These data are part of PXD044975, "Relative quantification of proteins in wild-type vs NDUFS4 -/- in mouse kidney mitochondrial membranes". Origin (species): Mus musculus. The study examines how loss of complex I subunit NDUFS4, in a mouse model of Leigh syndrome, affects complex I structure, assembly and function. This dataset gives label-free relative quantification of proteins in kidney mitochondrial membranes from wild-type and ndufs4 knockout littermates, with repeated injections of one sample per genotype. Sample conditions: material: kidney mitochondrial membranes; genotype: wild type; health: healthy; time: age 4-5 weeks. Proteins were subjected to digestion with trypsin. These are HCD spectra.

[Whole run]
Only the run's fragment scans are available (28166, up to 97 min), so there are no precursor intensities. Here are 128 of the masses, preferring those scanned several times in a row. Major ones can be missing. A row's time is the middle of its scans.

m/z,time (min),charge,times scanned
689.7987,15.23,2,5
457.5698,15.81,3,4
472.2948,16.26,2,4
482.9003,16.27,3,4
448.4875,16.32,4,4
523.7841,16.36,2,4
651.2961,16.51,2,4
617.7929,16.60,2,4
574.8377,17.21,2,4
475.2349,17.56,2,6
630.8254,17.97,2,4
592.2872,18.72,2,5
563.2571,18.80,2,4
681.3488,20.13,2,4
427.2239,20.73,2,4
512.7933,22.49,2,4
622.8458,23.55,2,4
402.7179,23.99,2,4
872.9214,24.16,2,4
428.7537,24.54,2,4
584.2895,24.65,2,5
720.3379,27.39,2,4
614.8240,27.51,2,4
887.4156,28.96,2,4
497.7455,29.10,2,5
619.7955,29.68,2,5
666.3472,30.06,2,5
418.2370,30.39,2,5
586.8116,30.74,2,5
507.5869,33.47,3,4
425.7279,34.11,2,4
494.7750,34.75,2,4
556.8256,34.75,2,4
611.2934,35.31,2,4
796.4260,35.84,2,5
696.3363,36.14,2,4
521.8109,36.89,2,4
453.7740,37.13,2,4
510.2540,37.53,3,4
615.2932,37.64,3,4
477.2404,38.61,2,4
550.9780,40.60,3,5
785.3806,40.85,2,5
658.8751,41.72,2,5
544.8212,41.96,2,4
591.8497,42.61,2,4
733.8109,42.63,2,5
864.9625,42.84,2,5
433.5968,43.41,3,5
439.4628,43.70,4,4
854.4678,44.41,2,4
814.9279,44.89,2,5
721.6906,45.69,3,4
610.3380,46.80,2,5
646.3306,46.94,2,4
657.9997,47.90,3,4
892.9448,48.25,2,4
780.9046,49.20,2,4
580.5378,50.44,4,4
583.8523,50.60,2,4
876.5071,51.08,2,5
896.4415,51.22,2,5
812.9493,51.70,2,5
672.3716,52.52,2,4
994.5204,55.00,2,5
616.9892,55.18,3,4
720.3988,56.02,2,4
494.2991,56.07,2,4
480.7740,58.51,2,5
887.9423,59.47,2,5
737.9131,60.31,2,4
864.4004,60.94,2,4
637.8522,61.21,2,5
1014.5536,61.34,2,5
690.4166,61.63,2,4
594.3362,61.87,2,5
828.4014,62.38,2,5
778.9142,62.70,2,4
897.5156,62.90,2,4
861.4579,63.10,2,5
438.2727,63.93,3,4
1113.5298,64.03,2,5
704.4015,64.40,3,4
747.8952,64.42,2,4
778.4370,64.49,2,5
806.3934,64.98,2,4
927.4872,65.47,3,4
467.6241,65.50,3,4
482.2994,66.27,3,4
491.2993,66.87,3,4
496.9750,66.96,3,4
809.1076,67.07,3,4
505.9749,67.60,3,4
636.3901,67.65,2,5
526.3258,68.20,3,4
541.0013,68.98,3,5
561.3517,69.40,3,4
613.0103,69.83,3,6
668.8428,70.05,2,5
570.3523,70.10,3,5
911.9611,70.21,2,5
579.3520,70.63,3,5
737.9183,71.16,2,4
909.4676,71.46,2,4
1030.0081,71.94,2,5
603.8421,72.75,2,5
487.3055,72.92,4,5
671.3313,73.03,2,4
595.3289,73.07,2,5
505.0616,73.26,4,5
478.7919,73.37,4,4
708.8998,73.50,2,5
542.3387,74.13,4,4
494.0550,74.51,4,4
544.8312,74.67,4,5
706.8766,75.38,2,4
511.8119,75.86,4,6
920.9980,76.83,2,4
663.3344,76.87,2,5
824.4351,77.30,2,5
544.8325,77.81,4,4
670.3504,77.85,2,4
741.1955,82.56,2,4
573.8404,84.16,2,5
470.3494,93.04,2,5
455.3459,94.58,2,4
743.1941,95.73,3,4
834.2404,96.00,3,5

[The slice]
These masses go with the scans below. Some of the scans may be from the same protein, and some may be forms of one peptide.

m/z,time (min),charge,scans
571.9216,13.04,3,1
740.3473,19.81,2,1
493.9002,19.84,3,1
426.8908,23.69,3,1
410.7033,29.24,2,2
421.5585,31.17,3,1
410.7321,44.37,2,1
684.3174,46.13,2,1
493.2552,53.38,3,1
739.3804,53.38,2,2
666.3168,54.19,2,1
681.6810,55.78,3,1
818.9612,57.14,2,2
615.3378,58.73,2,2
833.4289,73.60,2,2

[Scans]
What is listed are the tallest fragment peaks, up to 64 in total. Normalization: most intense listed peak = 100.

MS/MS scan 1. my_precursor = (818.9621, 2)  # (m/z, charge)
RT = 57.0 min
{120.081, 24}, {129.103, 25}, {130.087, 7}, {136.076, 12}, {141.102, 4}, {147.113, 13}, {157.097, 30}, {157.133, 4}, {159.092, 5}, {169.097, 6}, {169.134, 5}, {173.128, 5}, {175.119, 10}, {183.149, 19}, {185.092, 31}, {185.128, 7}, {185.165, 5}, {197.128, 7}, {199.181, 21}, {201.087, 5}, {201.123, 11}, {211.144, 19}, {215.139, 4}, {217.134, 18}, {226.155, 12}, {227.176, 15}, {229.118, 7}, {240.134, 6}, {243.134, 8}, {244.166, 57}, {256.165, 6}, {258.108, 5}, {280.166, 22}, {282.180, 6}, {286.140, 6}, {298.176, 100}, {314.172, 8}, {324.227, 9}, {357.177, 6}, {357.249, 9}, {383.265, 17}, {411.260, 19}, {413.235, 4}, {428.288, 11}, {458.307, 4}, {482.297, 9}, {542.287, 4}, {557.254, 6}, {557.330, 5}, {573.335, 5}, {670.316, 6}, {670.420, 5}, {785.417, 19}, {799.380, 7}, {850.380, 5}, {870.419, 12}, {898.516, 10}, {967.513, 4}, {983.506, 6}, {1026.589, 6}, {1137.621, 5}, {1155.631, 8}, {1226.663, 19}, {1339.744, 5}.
Candidates, best first:
  SPLIAEQEVLEALPK (0.99)
Protein: Neutral cholesterol ester hydrolase 1 (Nceh1, Q8BLF1)
Peak labels: 129.103 -> y1-H2O+ | 130.087 -> y1-NH3+ | 147.113 -> y1+ | 157.097 -> a2+ | 157.133 -> IA-CO internal | 183.149 -> PL-CO internal | 185.092 -> b2+ | 185.128 -> IA internal | 199.181 -> LI-CO internal | 201.087 -> AE internal | 201.123 -> EV-CO internal | 211.144 -> PL internal | 215.139 -> LE-CO internal | 226.155 -> y2-H2O+ | 227.176 -> LI internal | 229.118 -> EV internal | 243.134 -> LE internal | 244.166 -> y2+ | 258.108 -> EQ internal | 280.166 -> b3-H2O+ | 282.180 -> ALP internal | 298.176 -> b3+ | 314.172 -> IAE internal | 324.227 -> PLI internal | 357.177 -> QEV internal | 357.249 -> y3+ | 383.265 -> a4+ | 411.260 -> b4+ | 428.288 -> y4+ | 482.297 -> b5+ | 557.330 -> y5+ | 670.420 -> y6+ | 898.516 -> y8+ | 967.513 -> b9+ | 1026.589 -> y9+ | 1137.621 -> y10-H2O+ | 1155.631 -> y10+ | 1226.663 -> y11+ | 1339.744 -> y12+

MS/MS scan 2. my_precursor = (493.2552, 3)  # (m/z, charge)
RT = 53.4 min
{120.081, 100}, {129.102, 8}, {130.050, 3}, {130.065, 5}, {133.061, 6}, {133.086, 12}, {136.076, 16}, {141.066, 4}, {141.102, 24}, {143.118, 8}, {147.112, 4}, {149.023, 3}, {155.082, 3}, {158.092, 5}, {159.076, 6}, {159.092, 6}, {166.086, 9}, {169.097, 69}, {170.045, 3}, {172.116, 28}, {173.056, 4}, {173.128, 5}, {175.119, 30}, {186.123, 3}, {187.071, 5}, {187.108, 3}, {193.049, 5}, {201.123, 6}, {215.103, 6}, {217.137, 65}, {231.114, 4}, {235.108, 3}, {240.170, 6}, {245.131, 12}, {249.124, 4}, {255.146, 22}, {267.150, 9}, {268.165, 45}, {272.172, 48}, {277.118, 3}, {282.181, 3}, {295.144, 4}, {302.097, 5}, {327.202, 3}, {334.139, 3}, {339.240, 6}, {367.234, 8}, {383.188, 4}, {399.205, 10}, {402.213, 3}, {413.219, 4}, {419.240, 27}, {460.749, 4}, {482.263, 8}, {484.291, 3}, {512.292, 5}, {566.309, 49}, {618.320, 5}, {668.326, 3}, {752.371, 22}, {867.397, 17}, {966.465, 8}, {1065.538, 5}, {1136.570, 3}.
Candidates, best first:
  MIPAVVDGEFFPR (0.99)
Protein: Acylcarnitine hydrolase (Ces2c, Q91WG0)
Peak labels: 120.081 -> imm F | 141.102 -> PA-CO internal | 158.092 -> y1-NH3+ | 159.076 -> GE-CO internal | 169.097 -> PA internal | 173.056 -> DG internal | 175.119 -> y1+ | 187.071 -> GE internal | 187.108 -> VD-CO internal | 215.103 -> VD internal | 217.137 -> a2+ | 245.131 -> b2+ | 249.124 -> EF-CO internal | 255.146 -> y2-NH3+ | 267.150 -> FF-CO internal | 268.165 -> PAV internal | 272.172 -> y2+ | 277.118 -> EF internal | 282.181 -> IPA internal | 295.144 -> FF internal | 302.097 -> DGE internal | 334.139 -> GEF internal | 367.234 -> PAVV internal | 402.213 -> y3-NH3+ | 413.219 -> b4+ | 419.240 -> y3+ | 482.263 -> PAVVD internal | 484.291 -> a5+ | 512.292 -> b5+ | 566.309 -> y4+ | 752.371 -> y6+ | 867.397 -> y7+ | 966.465 -> y8+ | 1065.538 -> y9+ | 1136.570 -> y10+

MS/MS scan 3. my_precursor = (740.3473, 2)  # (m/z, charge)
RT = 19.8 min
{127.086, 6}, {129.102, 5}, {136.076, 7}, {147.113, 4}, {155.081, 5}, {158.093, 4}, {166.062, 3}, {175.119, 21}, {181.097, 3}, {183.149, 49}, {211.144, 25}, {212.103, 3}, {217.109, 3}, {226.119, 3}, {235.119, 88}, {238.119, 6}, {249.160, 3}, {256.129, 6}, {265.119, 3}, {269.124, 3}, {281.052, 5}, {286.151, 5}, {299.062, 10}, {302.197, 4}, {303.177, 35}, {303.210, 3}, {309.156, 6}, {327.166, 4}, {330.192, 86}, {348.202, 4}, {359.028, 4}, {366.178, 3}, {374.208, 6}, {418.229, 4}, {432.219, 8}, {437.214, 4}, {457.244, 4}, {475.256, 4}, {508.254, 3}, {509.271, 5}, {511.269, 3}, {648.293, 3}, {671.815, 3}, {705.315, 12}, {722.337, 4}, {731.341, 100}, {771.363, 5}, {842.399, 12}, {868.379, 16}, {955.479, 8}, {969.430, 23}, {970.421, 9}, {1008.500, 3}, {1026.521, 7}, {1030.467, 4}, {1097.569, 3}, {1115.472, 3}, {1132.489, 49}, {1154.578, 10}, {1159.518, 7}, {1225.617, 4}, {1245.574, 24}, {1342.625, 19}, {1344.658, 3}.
Candidates, best first:
  HPIYTYGSEEQR (0.99)
Protein: Glutaryl-CoA dehydrogenase, mitochondrial (Gcdh, Q60759)
Peak labels: 136.076 -> imm Y | 158.093 -> y1-NH3+ | 175.119 -> y1+ | 183.149 -> PI-CO internal | 211.144 -> PI internal | 217.109 -> b2-H2O+ | 235.119 -> b2+ | 265.119 -> YT internal | 286.151 -> y2-NH3+ | 303.177 -> y2+ | 330.192 -> b3-H2O+ | 348.202 -> b3+ | 374.208 -> PIY internal | 432.219 -> y3+ | 475.256 -> PIYT internal | 511.269 -> b4+ | 648.293 -> y5+ | 671.815 -> y11++ | 705.315 -> y6+ | 731.341 -> precursor-H2O++ | 868.379 -> y7+ | 969.430 -> y8+ | 1030.467 -> b9-H2O+ | 1115.472 -> y9-NH3+ | 1132.489 -> y9+ | 1245.574 -> y10+ | 1342.625 -> y11+

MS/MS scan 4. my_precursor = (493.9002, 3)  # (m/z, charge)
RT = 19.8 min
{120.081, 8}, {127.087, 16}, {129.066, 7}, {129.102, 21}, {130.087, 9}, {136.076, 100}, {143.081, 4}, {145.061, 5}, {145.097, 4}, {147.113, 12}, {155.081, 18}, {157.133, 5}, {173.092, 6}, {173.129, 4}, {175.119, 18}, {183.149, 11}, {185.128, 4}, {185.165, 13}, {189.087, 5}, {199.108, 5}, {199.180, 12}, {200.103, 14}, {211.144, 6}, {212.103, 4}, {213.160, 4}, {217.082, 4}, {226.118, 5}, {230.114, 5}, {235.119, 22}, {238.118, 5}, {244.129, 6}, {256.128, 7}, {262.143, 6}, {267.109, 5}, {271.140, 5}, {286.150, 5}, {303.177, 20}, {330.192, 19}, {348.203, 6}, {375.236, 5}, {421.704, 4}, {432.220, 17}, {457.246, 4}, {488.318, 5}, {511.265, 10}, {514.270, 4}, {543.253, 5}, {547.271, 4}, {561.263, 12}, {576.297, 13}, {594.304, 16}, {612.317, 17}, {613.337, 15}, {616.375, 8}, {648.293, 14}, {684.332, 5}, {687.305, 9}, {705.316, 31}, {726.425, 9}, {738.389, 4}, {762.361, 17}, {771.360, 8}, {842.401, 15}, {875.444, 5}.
Same neutral mass as scan 3, in a different charge state and at about the same time. The peaks in common include scan 3's b2+, b3+, b4+, y1+, y2+, y3+, y5+ and y6+.
Candidates, best first:
  HPIYTYGSEEQR (0.99)
Protein: Glutaryl-CoA dehydrogenase, mitochondrial (Gcdh, Q60759)
Peak labels: 136.076 -> imm Y | 145.061 -> GS internal | 175.119 -> y1+ | 183.149 -> PI-CO internal | 189.087 -> SE-CO internal | 211.144 -> PI internal | 217.082 -> SE internal | 235.119 -> b2+ | 286.150 -> y2-NH3+ | 303.177 -> y2+ | 330.192 -> b3-H2O+ | 348.203 -> b3+ | 432.220 -> y3+ | 511.265 -> b4+ | 543.253 -> y4-H2O+ | 561.263 -> y4+ | 594.304 -> b5-H2O+ | 612.317 -> b5+ | 648.293 -> y5+ | 687.305 -> y6-H2O+ | 705.316 -> y6+

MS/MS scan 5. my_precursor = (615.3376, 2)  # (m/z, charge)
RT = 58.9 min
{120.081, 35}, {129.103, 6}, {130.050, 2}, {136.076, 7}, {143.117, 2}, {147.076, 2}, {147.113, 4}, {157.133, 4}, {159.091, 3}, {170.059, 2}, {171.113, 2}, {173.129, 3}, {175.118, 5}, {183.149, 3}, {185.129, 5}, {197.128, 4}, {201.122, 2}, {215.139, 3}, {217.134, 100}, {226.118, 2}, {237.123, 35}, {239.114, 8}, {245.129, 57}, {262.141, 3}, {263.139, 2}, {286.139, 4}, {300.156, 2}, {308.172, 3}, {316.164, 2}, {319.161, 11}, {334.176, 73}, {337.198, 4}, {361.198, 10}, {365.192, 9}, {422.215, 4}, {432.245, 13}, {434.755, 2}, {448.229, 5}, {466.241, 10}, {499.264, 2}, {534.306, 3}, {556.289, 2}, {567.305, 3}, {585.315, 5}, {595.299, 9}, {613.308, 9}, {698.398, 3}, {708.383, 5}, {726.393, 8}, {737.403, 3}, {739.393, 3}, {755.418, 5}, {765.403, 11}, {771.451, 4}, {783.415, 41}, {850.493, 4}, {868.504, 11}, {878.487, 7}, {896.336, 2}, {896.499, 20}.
Candidates, best first:
  AGVHTFLGIPFA (0.99)
Protein: Acylcarnitine hydrolase (Ces2c, Q91WG0)
Peak labels: 120.081 -> imm F | 143.117 -> LG-CO internal | 171.113 -> LG internal | 217.134 -> PF-CO internal | 237.123 -> y2+ | 239.114 -> HT internal | 245.129 -> PF internal | 316.164 -> y3-H2O+ | 334.176 -> y3+ | 337.198 -> a4+ | 365.192 -> b4+ | 448.229 -> b5-H2O+ | 466.241 -> b5+ | 499.264 -> HTFL internal | 585.315 -> a6+ | 595.299 -> b6-H2O+ | 613.308 -> b6+ | 698.398 -> a7+ | 708.383 -> b7-H2O+ | 726.393 -> b7+ | 755.418 -> a8+ | 765.403 -> b8-H2O+ | 783.415 -> b8+ | 868.504 -> a9+ | 878.487 -> b9-H2O+ | 896.499 -> b9+

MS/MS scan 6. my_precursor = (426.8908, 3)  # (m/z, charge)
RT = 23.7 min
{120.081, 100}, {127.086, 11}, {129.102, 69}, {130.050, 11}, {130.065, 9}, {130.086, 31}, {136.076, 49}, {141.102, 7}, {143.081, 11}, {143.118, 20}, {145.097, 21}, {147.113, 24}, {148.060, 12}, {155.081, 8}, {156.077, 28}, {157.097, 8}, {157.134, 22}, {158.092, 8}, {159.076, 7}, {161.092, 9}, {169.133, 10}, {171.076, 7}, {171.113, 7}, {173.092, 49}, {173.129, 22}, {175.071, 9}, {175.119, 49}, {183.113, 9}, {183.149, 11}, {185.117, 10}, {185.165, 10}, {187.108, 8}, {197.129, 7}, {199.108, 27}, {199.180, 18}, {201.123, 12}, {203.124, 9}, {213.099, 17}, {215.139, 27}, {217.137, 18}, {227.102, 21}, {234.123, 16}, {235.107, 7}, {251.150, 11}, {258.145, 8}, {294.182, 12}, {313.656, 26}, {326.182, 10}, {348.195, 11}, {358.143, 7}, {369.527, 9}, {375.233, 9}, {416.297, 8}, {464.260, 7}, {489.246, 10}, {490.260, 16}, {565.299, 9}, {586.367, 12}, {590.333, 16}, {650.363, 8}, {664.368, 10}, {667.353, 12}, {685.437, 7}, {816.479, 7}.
Candidates, best first:
  ATPEMVSM(+15.99)LKR (0.85)
Protein: Glutaryl-CoA dehydrogenase, mitochondrial (Gcdh, Q60759)
Peak labels: 145.097 -> a2+ | 155.081 -> b2-H2O+ | 158.092 -> y1-NH3+ | 173.092 -> b2+ | 175.119 -> y1+ | 369.527 -> y9+++ | 416.297 -> y3+ | 586.367 -> y5-CH4SO+ | 650.363 -> y5+ | 685.437 -> y6-CH4SO+ | 816.479 -> y7-CH4SO+

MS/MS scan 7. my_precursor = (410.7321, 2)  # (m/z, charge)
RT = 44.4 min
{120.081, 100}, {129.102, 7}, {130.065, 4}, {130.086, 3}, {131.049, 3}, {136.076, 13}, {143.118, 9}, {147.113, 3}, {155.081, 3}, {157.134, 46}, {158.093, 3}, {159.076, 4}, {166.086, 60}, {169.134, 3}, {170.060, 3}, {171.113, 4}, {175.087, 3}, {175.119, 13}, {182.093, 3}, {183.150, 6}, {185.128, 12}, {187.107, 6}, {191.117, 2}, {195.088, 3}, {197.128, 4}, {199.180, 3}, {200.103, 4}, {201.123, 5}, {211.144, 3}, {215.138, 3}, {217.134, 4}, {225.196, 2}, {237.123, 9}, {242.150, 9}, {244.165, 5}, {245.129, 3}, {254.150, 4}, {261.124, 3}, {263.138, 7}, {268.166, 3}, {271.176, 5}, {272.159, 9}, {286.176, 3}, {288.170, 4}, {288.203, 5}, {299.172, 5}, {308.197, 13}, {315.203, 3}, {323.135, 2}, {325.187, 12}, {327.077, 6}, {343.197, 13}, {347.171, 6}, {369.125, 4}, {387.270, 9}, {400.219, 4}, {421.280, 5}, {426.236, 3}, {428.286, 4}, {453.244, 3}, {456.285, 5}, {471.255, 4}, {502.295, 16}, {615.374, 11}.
Candidates, best first:
  AITGIQAF (0.98)
Protein: Glutaryl-CoA dehydrogenase, mitochondrial (Gcdh, Q60759)
Peak labels: 120.081 -> imm F | 143.118 -> GI-CO internal | 157.134 -> a2+ | 159.076 -> TG internal | 166.086 -> y1+ | 171.113 -> GI internal | 185.128 -> b2+ | 197.128 -> IT-H2O internal | 200.103 -> QA internal | 215.138 -> IT internal | 237.123 -> y2+ | 242.150 -> IQ internal | 254.150 -> ITG-H2O internal | 268.166 -> b3-H2O+ | 272.159 -> ITG internal | 286.176 -> b3+ | 299.172 -> GIQ internal | 315.203 -> a4+ | 325.187 -> b4-H2O+ | 343.197 -> b4+ | 347.171 -> y3-H2O+ | 400.219 -> TGIQ internal | 428.286 -> a5+ | 456.285 -> b5+

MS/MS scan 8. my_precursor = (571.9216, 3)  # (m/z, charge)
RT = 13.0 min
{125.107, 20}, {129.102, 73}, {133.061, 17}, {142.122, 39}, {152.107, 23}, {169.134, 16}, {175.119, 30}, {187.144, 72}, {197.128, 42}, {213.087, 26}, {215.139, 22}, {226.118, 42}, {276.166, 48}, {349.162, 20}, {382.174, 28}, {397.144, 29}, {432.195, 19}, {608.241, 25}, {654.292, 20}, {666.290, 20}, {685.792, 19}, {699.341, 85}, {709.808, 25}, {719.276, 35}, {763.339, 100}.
Candidates, best first:
  LTEPNHGSDPGGM(+15.99)ETR (0.90)
Protein: Glutaryl-CoA dehydrogenase, mitochondrial (Gcdh, Q60759)
Peak labels: 175.119 -> y1+ | 187.144 -> a2+ | 197.128 -> b2-H2O+ | 213.087 -> DP internal | 215.139 -> b2+ | 276.166 -> y2+ | 349.162 -> PNH internal | 382.174 -> y7++ | 397.144 -> HGSD internal | 608.241 -> PNHGSD internal | 666.290 -> y6+ | 685.792 -> y13++ | 699.341 -> y7-CH4SO+ | 763.339 -> y7+

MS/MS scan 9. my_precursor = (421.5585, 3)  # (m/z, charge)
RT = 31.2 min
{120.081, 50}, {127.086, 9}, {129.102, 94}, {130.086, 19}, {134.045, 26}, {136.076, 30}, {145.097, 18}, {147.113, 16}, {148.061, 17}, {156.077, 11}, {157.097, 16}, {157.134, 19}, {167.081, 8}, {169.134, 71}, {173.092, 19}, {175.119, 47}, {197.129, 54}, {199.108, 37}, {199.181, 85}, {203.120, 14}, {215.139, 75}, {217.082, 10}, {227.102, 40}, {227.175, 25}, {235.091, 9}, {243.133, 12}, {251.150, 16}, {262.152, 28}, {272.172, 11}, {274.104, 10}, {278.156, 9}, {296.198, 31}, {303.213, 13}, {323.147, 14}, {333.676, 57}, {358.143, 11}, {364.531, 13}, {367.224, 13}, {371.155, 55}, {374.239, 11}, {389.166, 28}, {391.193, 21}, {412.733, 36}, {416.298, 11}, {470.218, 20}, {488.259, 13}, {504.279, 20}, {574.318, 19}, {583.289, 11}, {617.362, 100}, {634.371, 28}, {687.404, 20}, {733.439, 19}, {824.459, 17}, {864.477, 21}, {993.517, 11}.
Compared with scan 6, the neutral mass is about 16.00 Da lighter. The peaks in common include scan 6's b2+, y1+ and y3+. Shifted by that mass: scan 6's y5+ to 634.371.
Candidates, best first:
  ATPEMVSMLKR (0.90)
Protein: Glutaryl-CoA dehydrogenase, mitochondrial (Gcdh, Q60759)
Peak labels: 145.097 -> a2+ | 173.092 -> b2+ | 175.119 -> y1+ | 303.213 -> y2+ | 367.224 -> y6++ | 416.298 -> y3+ | 488.259 -> y8-H2O++ | 634.371 -> y5+ | 733.439 -> y6+ | 864.477 -> y7+ | 993.517 -> y8+

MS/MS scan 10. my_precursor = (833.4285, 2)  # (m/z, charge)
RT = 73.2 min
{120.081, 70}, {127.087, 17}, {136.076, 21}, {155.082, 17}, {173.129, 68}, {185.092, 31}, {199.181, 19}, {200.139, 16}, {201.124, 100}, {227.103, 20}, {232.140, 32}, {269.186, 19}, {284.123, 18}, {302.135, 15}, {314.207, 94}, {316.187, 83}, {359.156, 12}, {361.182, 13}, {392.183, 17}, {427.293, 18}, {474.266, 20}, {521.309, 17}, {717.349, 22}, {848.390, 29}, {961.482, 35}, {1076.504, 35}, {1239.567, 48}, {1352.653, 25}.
Candidates, best first:
  SLIIYDIMNELEGR (0.99)
Protein: Small ribosomal subunit protein mS39 (Ptcd3, Q14C51)
Peak labels: 136.076 -> imm Y | 173.129 -> a2+ | 201.124 -> b2+ | 232.140 -> y2+ | 314.207 -> b3+ | 361.182 -> y3+ | 392.183 -> IYD internal | 427.293 -> b4+ | 474.266 -> y4+ | 717.349 -> y6+ | 848.390 -> y7+ | 961.482 -> y8+ | 1076.504 -> y9+ | 1239.567 -> y10+ | 1352.653 -> y11+

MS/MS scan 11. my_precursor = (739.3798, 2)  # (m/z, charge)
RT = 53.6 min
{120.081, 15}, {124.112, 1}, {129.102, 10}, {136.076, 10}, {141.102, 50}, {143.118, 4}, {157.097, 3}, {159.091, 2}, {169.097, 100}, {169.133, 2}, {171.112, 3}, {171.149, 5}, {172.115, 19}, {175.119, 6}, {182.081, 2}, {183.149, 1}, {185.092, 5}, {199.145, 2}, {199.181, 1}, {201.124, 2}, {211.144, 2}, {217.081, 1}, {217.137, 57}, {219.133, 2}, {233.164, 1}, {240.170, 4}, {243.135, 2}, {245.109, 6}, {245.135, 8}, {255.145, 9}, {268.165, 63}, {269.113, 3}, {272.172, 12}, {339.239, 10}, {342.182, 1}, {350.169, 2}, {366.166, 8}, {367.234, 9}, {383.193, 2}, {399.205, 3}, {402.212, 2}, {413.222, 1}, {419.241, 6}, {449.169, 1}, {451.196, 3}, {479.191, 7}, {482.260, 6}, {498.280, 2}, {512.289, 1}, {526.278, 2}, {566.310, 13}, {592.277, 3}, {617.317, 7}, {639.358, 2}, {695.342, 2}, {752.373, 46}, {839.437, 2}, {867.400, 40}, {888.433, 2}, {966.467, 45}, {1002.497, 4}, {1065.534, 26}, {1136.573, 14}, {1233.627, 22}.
The same neutral mass as scan 2, in a different charge state and at about the same time. The peaks in common include that scan's y2+, y3+, y4+, y6+, y7+, y8+, y9+ and y10+.
Candidates, best first:
  MIPAVVDGEFFPR (0.99)
Protein: Acylcarnitine hydrolase (Ces2c, Q91WG0)
Peak labels: 120.081 -> imm F | 141.102 -> PA-CO internal | 143.118 -> AV-CO internal | 169.097 -> PA internal | 171.112 -> AV internal | 171.149 -> VV-CO internal | 175.119 -> y1+ | 183.149 -> IP-CO internal | 199.145 -> VV internal | 211.144 -> IP internal | 217.137 -> a2+ | 245.135 -> b2+ | 255.145 -> y2-NH3+ | 268.165 -> PAV internal | 272.172 -> y2+ | 342.182 -> b3+ | 367.234 -> PAVV internal | 402.212 -> y3-NH3+ | 413.222 -> b4+ | 419.241 -> y3+ | 449.169 -> DGEF internal | 482.260 -> PAVVD internal | 512.289 -> b5+ | 566.310 -> y4+ | 617.317 -> y11++ | 752.373 -> y6+ | 867.400 -> y7+ | 966.467 -> y8+ | 1065.534 -> y9+ | 1136.573 -> y10+ | 1233.627 -> y11+

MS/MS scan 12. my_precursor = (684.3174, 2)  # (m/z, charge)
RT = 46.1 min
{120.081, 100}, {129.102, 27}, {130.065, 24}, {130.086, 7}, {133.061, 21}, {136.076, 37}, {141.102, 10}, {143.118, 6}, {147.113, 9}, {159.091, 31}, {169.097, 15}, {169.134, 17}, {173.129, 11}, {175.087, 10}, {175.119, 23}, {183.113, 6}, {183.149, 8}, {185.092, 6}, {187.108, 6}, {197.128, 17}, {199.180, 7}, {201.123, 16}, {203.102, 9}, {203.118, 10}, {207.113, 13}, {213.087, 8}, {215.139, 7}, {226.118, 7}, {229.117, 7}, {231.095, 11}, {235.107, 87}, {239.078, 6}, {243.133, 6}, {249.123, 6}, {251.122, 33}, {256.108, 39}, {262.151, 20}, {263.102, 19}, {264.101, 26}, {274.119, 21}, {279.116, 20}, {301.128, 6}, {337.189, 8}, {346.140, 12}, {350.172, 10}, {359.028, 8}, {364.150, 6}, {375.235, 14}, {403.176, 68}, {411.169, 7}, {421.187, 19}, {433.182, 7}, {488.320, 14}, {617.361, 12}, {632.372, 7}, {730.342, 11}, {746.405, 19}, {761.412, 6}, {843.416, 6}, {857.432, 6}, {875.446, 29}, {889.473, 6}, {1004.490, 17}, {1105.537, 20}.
Candidates, best first:
  DFTEEEELLSR (0.99)
Protein: Acylcarnitine hydrolase (Ces2c, Q91WG0)
Peak labels: 120.081 -> imm F | 175.119 -> y1+ | 235.107 -> a2+ | 262.151 -> y2+ | 263.102 -> b2+ | 346.140 -> b3-H2O+ | 364.150 -> b3+ | 375.235 -> y3+ | 488.320 -> y4+ | 617.361 -> y5+ | 746.405 -> y6+ | 857.432 -> y7-H2O+ | 875.446 -> y7+ | 1004.490 -> y8+ | 1105.537 -> y9+

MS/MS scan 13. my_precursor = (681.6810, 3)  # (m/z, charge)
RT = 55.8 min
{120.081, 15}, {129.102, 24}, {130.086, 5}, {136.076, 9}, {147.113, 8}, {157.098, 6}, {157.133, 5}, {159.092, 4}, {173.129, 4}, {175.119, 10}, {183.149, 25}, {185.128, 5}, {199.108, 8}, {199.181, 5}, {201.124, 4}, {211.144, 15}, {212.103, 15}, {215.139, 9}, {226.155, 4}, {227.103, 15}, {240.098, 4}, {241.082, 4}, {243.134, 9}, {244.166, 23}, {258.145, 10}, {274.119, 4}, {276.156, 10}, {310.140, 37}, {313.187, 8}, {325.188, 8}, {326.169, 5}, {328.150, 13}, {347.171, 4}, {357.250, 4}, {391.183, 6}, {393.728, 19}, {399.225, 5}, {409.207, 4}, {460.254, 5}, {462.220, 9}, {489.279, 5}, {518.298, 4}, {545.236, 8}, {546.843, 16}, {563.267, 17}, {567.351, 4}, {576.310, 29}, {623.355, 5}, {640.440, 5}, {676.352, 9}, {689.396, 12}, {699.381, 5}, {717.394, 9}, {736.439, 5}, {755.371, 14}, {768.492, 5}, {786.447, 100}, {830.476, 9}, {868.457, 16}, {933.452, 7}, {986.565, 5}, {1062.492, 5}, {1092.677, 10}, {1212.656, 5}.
Candidates, best first:
  DWKDPLILEEQLTADEK (0.99)
Protein: Glutaryl-CoA dehydrogenase, mitochondrial (Gcdh, Q60759)
Peak labels: 129.102 -> y1-H2O+ | 130.086 -> y1-NH3+ | 147.113 -> y1+ | 159.092 -> imm W | 258.145 -> y2-H2O+ | 274.119 -> a2+ | 276.156 -> y2+ | 391.183 -> y3+ | 462.220 -> y4+ | 545.236 -> b4+ | 563.267 -> y5+ | 676.352 -> y6+ | 755.371 -> b6+ | 868.457 -> b7+ | 933.452 -> y8+ | 1062.492 -> y9+

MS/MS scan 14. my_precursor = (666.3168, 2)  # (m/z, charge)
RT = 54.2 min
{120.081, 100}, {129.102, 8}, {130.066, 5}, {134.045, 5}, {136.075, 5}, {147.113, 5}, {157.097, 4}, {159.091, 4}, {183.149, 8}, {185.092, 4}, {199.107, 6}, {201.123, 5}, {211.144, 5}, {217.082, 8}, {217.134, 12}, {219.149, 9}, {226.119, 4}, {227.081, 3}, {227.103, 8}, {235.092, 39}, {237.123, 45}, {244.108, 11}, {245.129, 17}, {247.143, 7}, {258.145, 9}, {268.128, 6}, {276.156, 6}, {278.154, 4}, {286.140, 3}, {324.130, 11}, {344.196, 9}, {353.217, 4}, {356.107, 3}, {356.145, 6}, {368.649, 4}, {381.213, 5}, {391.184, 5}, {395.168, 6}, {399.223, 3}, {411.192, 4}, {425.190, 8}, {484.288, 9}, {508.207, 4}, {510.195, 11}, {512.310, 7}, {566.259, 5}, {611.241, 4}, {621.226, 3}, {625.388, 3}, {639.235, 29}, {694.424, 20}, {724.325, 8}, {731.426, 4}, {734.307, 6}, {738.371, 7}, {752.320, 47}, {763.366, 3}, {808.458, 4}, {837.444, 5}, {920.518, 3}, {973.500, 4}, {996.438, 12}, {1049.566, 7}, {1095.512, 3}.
Candidates, best first:
  ADHADEIPFVFA (0.99)
Protein: Acylcarnitine hydrolase (Ces2c, Q91WG0)
Peak labels: 120.081 -> imm F | 183.149 -> IP-CO internal | 211.144 -> IP internal | 217.134 -> PF-CO internal | 219.149 -> FV-CO internal | 237.123 -> y2+ | 245.129 -> PF internal | 247.143 -> FV internal | 324.130 -> b3+ | 344.196 -> PFV internal | 395.168 -> b4+ | 425.190 -> b8++ | 510.195 -> b5+ | 611.241 -> a6+ | 621.226 -> b6-H2O+ | 639.235 -> b6+ | 724.325 -> a7+ | 734.307 -> b7-H2O+ | 752.320 -> b7+ | 996.438 -> b9+ | 1095.512 -> b10+

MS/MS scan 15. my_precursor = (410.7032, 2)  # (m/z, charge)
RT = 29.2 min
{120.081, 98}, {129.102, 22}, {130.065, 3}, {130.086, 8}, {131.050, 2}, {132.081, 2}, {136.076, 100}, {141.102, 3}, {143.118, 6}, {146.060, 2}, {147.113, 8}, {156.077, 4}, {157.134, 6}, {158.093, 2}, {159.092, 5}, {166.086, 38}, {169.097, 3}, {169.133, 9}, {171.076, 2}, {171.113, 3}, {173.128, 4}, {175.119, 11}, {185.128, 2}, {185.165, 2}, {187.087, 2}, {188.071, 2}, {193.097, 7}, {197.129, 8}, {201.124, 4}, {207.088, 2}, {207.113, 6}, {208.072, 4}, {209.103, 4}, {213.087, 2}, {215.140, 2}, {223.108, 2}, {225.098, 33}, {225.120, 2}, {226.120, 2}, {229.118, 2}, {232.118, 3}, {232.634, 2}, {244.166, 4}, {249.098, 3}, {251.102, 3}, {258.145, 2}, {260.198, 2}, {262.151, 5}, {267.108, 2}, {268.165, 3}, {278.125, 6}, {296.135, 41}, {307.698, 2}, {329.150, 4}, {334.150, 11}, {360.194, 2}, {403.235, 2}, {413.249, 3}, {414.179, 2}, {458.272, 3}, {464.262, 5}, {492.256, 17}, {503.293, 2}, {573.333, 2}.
Candidates, best first:
  SHAPVYF (0.65)
Protein: Acylcarnitine hydrolase (Ces2c, Q91WG0) (or a close relative), if the peptide is right
Peak labels: 120.081 -> imm F | 136.076 -> imm Y | 141.102 -> AP-CO internal | 166.086 -> y1+ | 169.097 -> AP internal | 169.133 -> PV-CO internal | 197.129 -> PV internal | 207.088 -> b2-H2O+ | 209.103 -> HA internal | 225.098 -> b2+ | 268.165 -> APV internal | 278.125 -> b3-H2O+ | 296.135 -> b3+ | 329.150 -> y2+ | 360.194 -> PVY internal | 464.262 -> a5+ | 492.256 -> b5+

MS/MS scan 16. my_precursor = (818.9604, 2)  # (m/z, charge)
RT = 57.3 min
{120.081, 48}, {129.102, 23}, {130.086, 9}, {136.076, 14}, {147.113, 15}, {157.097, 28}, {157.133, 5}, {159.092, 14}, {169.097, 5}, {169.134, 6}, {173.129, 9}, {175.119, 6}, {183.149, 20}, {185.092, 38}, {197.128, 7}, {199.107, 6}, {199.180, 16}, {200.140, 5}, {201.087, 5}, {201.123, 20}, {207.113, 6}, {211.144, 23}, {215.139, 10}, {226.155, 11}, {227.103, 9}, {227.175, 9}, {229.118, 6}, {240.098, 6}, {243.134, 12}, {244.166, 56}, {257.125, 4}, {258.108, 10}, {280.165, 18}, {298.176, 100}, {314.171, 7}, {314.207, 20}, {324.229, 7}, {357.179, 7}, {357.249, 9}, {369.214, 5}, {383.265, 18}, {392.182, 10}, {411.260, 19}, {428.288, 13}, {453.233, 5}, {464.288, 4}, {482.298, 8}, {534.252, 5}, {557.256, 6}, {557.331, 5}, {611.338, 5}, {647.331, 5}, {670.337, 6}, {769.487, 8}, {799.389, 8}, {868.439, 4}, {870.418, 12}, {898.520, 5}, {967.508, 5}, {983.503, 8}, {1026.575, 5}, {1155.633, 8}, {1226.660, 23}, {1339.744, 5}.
The same precursor as scan 1 and at about the same time. The peaks in common include that scan's y3+, y4+, y5+, y8+, y9+, y10+, y11+ and y12+.
Candidates, best first:
  SPLIAEQEVLEALPK (0.99)
Protein: Neutral cholesterol ester hydrolase 1 (Nceh1, Q8BLF1)
Peak labels: 129.102 -> y1-H2O+ | 130.086 -> y1-NH3+ | 147.113 -> y1+ | 157.097 -> a2+ | 183.149 -> PL-CO internal | 185.092 -> b2+ | 199.180 -> LI-CO internal | 201.087 -> AE internal | 201.123 -> EV-CO internal | 211.144 -> PL internal | 215.139 -> LE-CO internal | 226.155 -> y2-H2O+ | 227.175 -> LI internal | 229.118 -> EV internal | 240.098 -> EQ-H2O internal | 243.134 -> LE internal | 244.166 -> y2+ | 258.108 -> EQ internal | 280.165 -> b3-H2O+ | 298.176 -> b3+ | 314.171 -> IAE internal | 324.229 -> PLI internal | 357.179 -> QEV internal | 357.249 -> y3+ | 383.265 -> a4+ | 411.260 -> b4+ | 428.288 -> y4+ | 464.288 -> b5-H2O+ | 482.298 -> b5+ | 557.331 -> y5+ | 611.338 -> b6+ | 769.487 -> y7+ | 868.439 -> b8+ | 898.520 -> y8+ | 967.508 -> b9+ | 1026.575 -> y9+ | 1155.633 -> y10+ | 1226.660 -> y11+ | 1339.744 -> y12+

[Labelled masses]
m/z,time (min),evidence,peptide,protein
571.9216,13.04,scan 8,LTEPNHGSDPGGM(+15.99)ETR,Gcdh
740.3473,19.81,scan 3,HPIYTYGSEEQR,Gcdh
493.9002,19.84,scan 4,HPIYTYGSEEQR,Gcdh
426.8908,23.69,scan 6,ATPEMVSM(+15.99)LKR,Gcdh
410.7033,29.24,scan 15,SHAPVYF (uncertain),"Ces2c (or a close relative), if the peptide is right"
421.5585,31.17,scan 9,ATPEMVSMLKR,Gcdh
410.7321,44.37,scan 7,AITGIQAF,Gcdh
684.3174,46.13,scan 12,DFTEEEELLSR,Ces2c
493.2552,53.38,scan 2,MIPAVVDGEFFPR,Ces2c
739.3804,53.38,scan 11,MIPAVVDGEFFPR,Ces2c
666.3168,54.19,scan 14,ADHADEIPFVFA,Ces2c
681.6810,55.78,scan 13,DWKDPLILEEQLTADEK,Gcdh
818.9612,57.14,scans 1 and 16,SPLIAEQEVLEALPK,Nceh1
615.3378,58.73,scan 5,AGVHTFLGIPFA,Ces2c
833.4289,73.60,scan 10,SLIIYDIMNELEGR,Ptcd3

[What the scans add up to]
- Scans 2, 5, 11, 12 and 14: 4 peptides of Acylcarnitine hydrolase (Ces2c, Q91WG0). These scans cover residues 55-66, 311-323, 457-468 and 477-487 of its 561 residues. Scan 15 may belong here too.
- Scans 3, 4, 6, 7, 8, 9 and 13: 5 peptides of Glutaryl-CoA dehydrogenase, mitochondrial (Gcdh, Q60759). These scans cover residues 49-65, 150-161, 179-194, 362-372 and 427-434 of its 438 residues.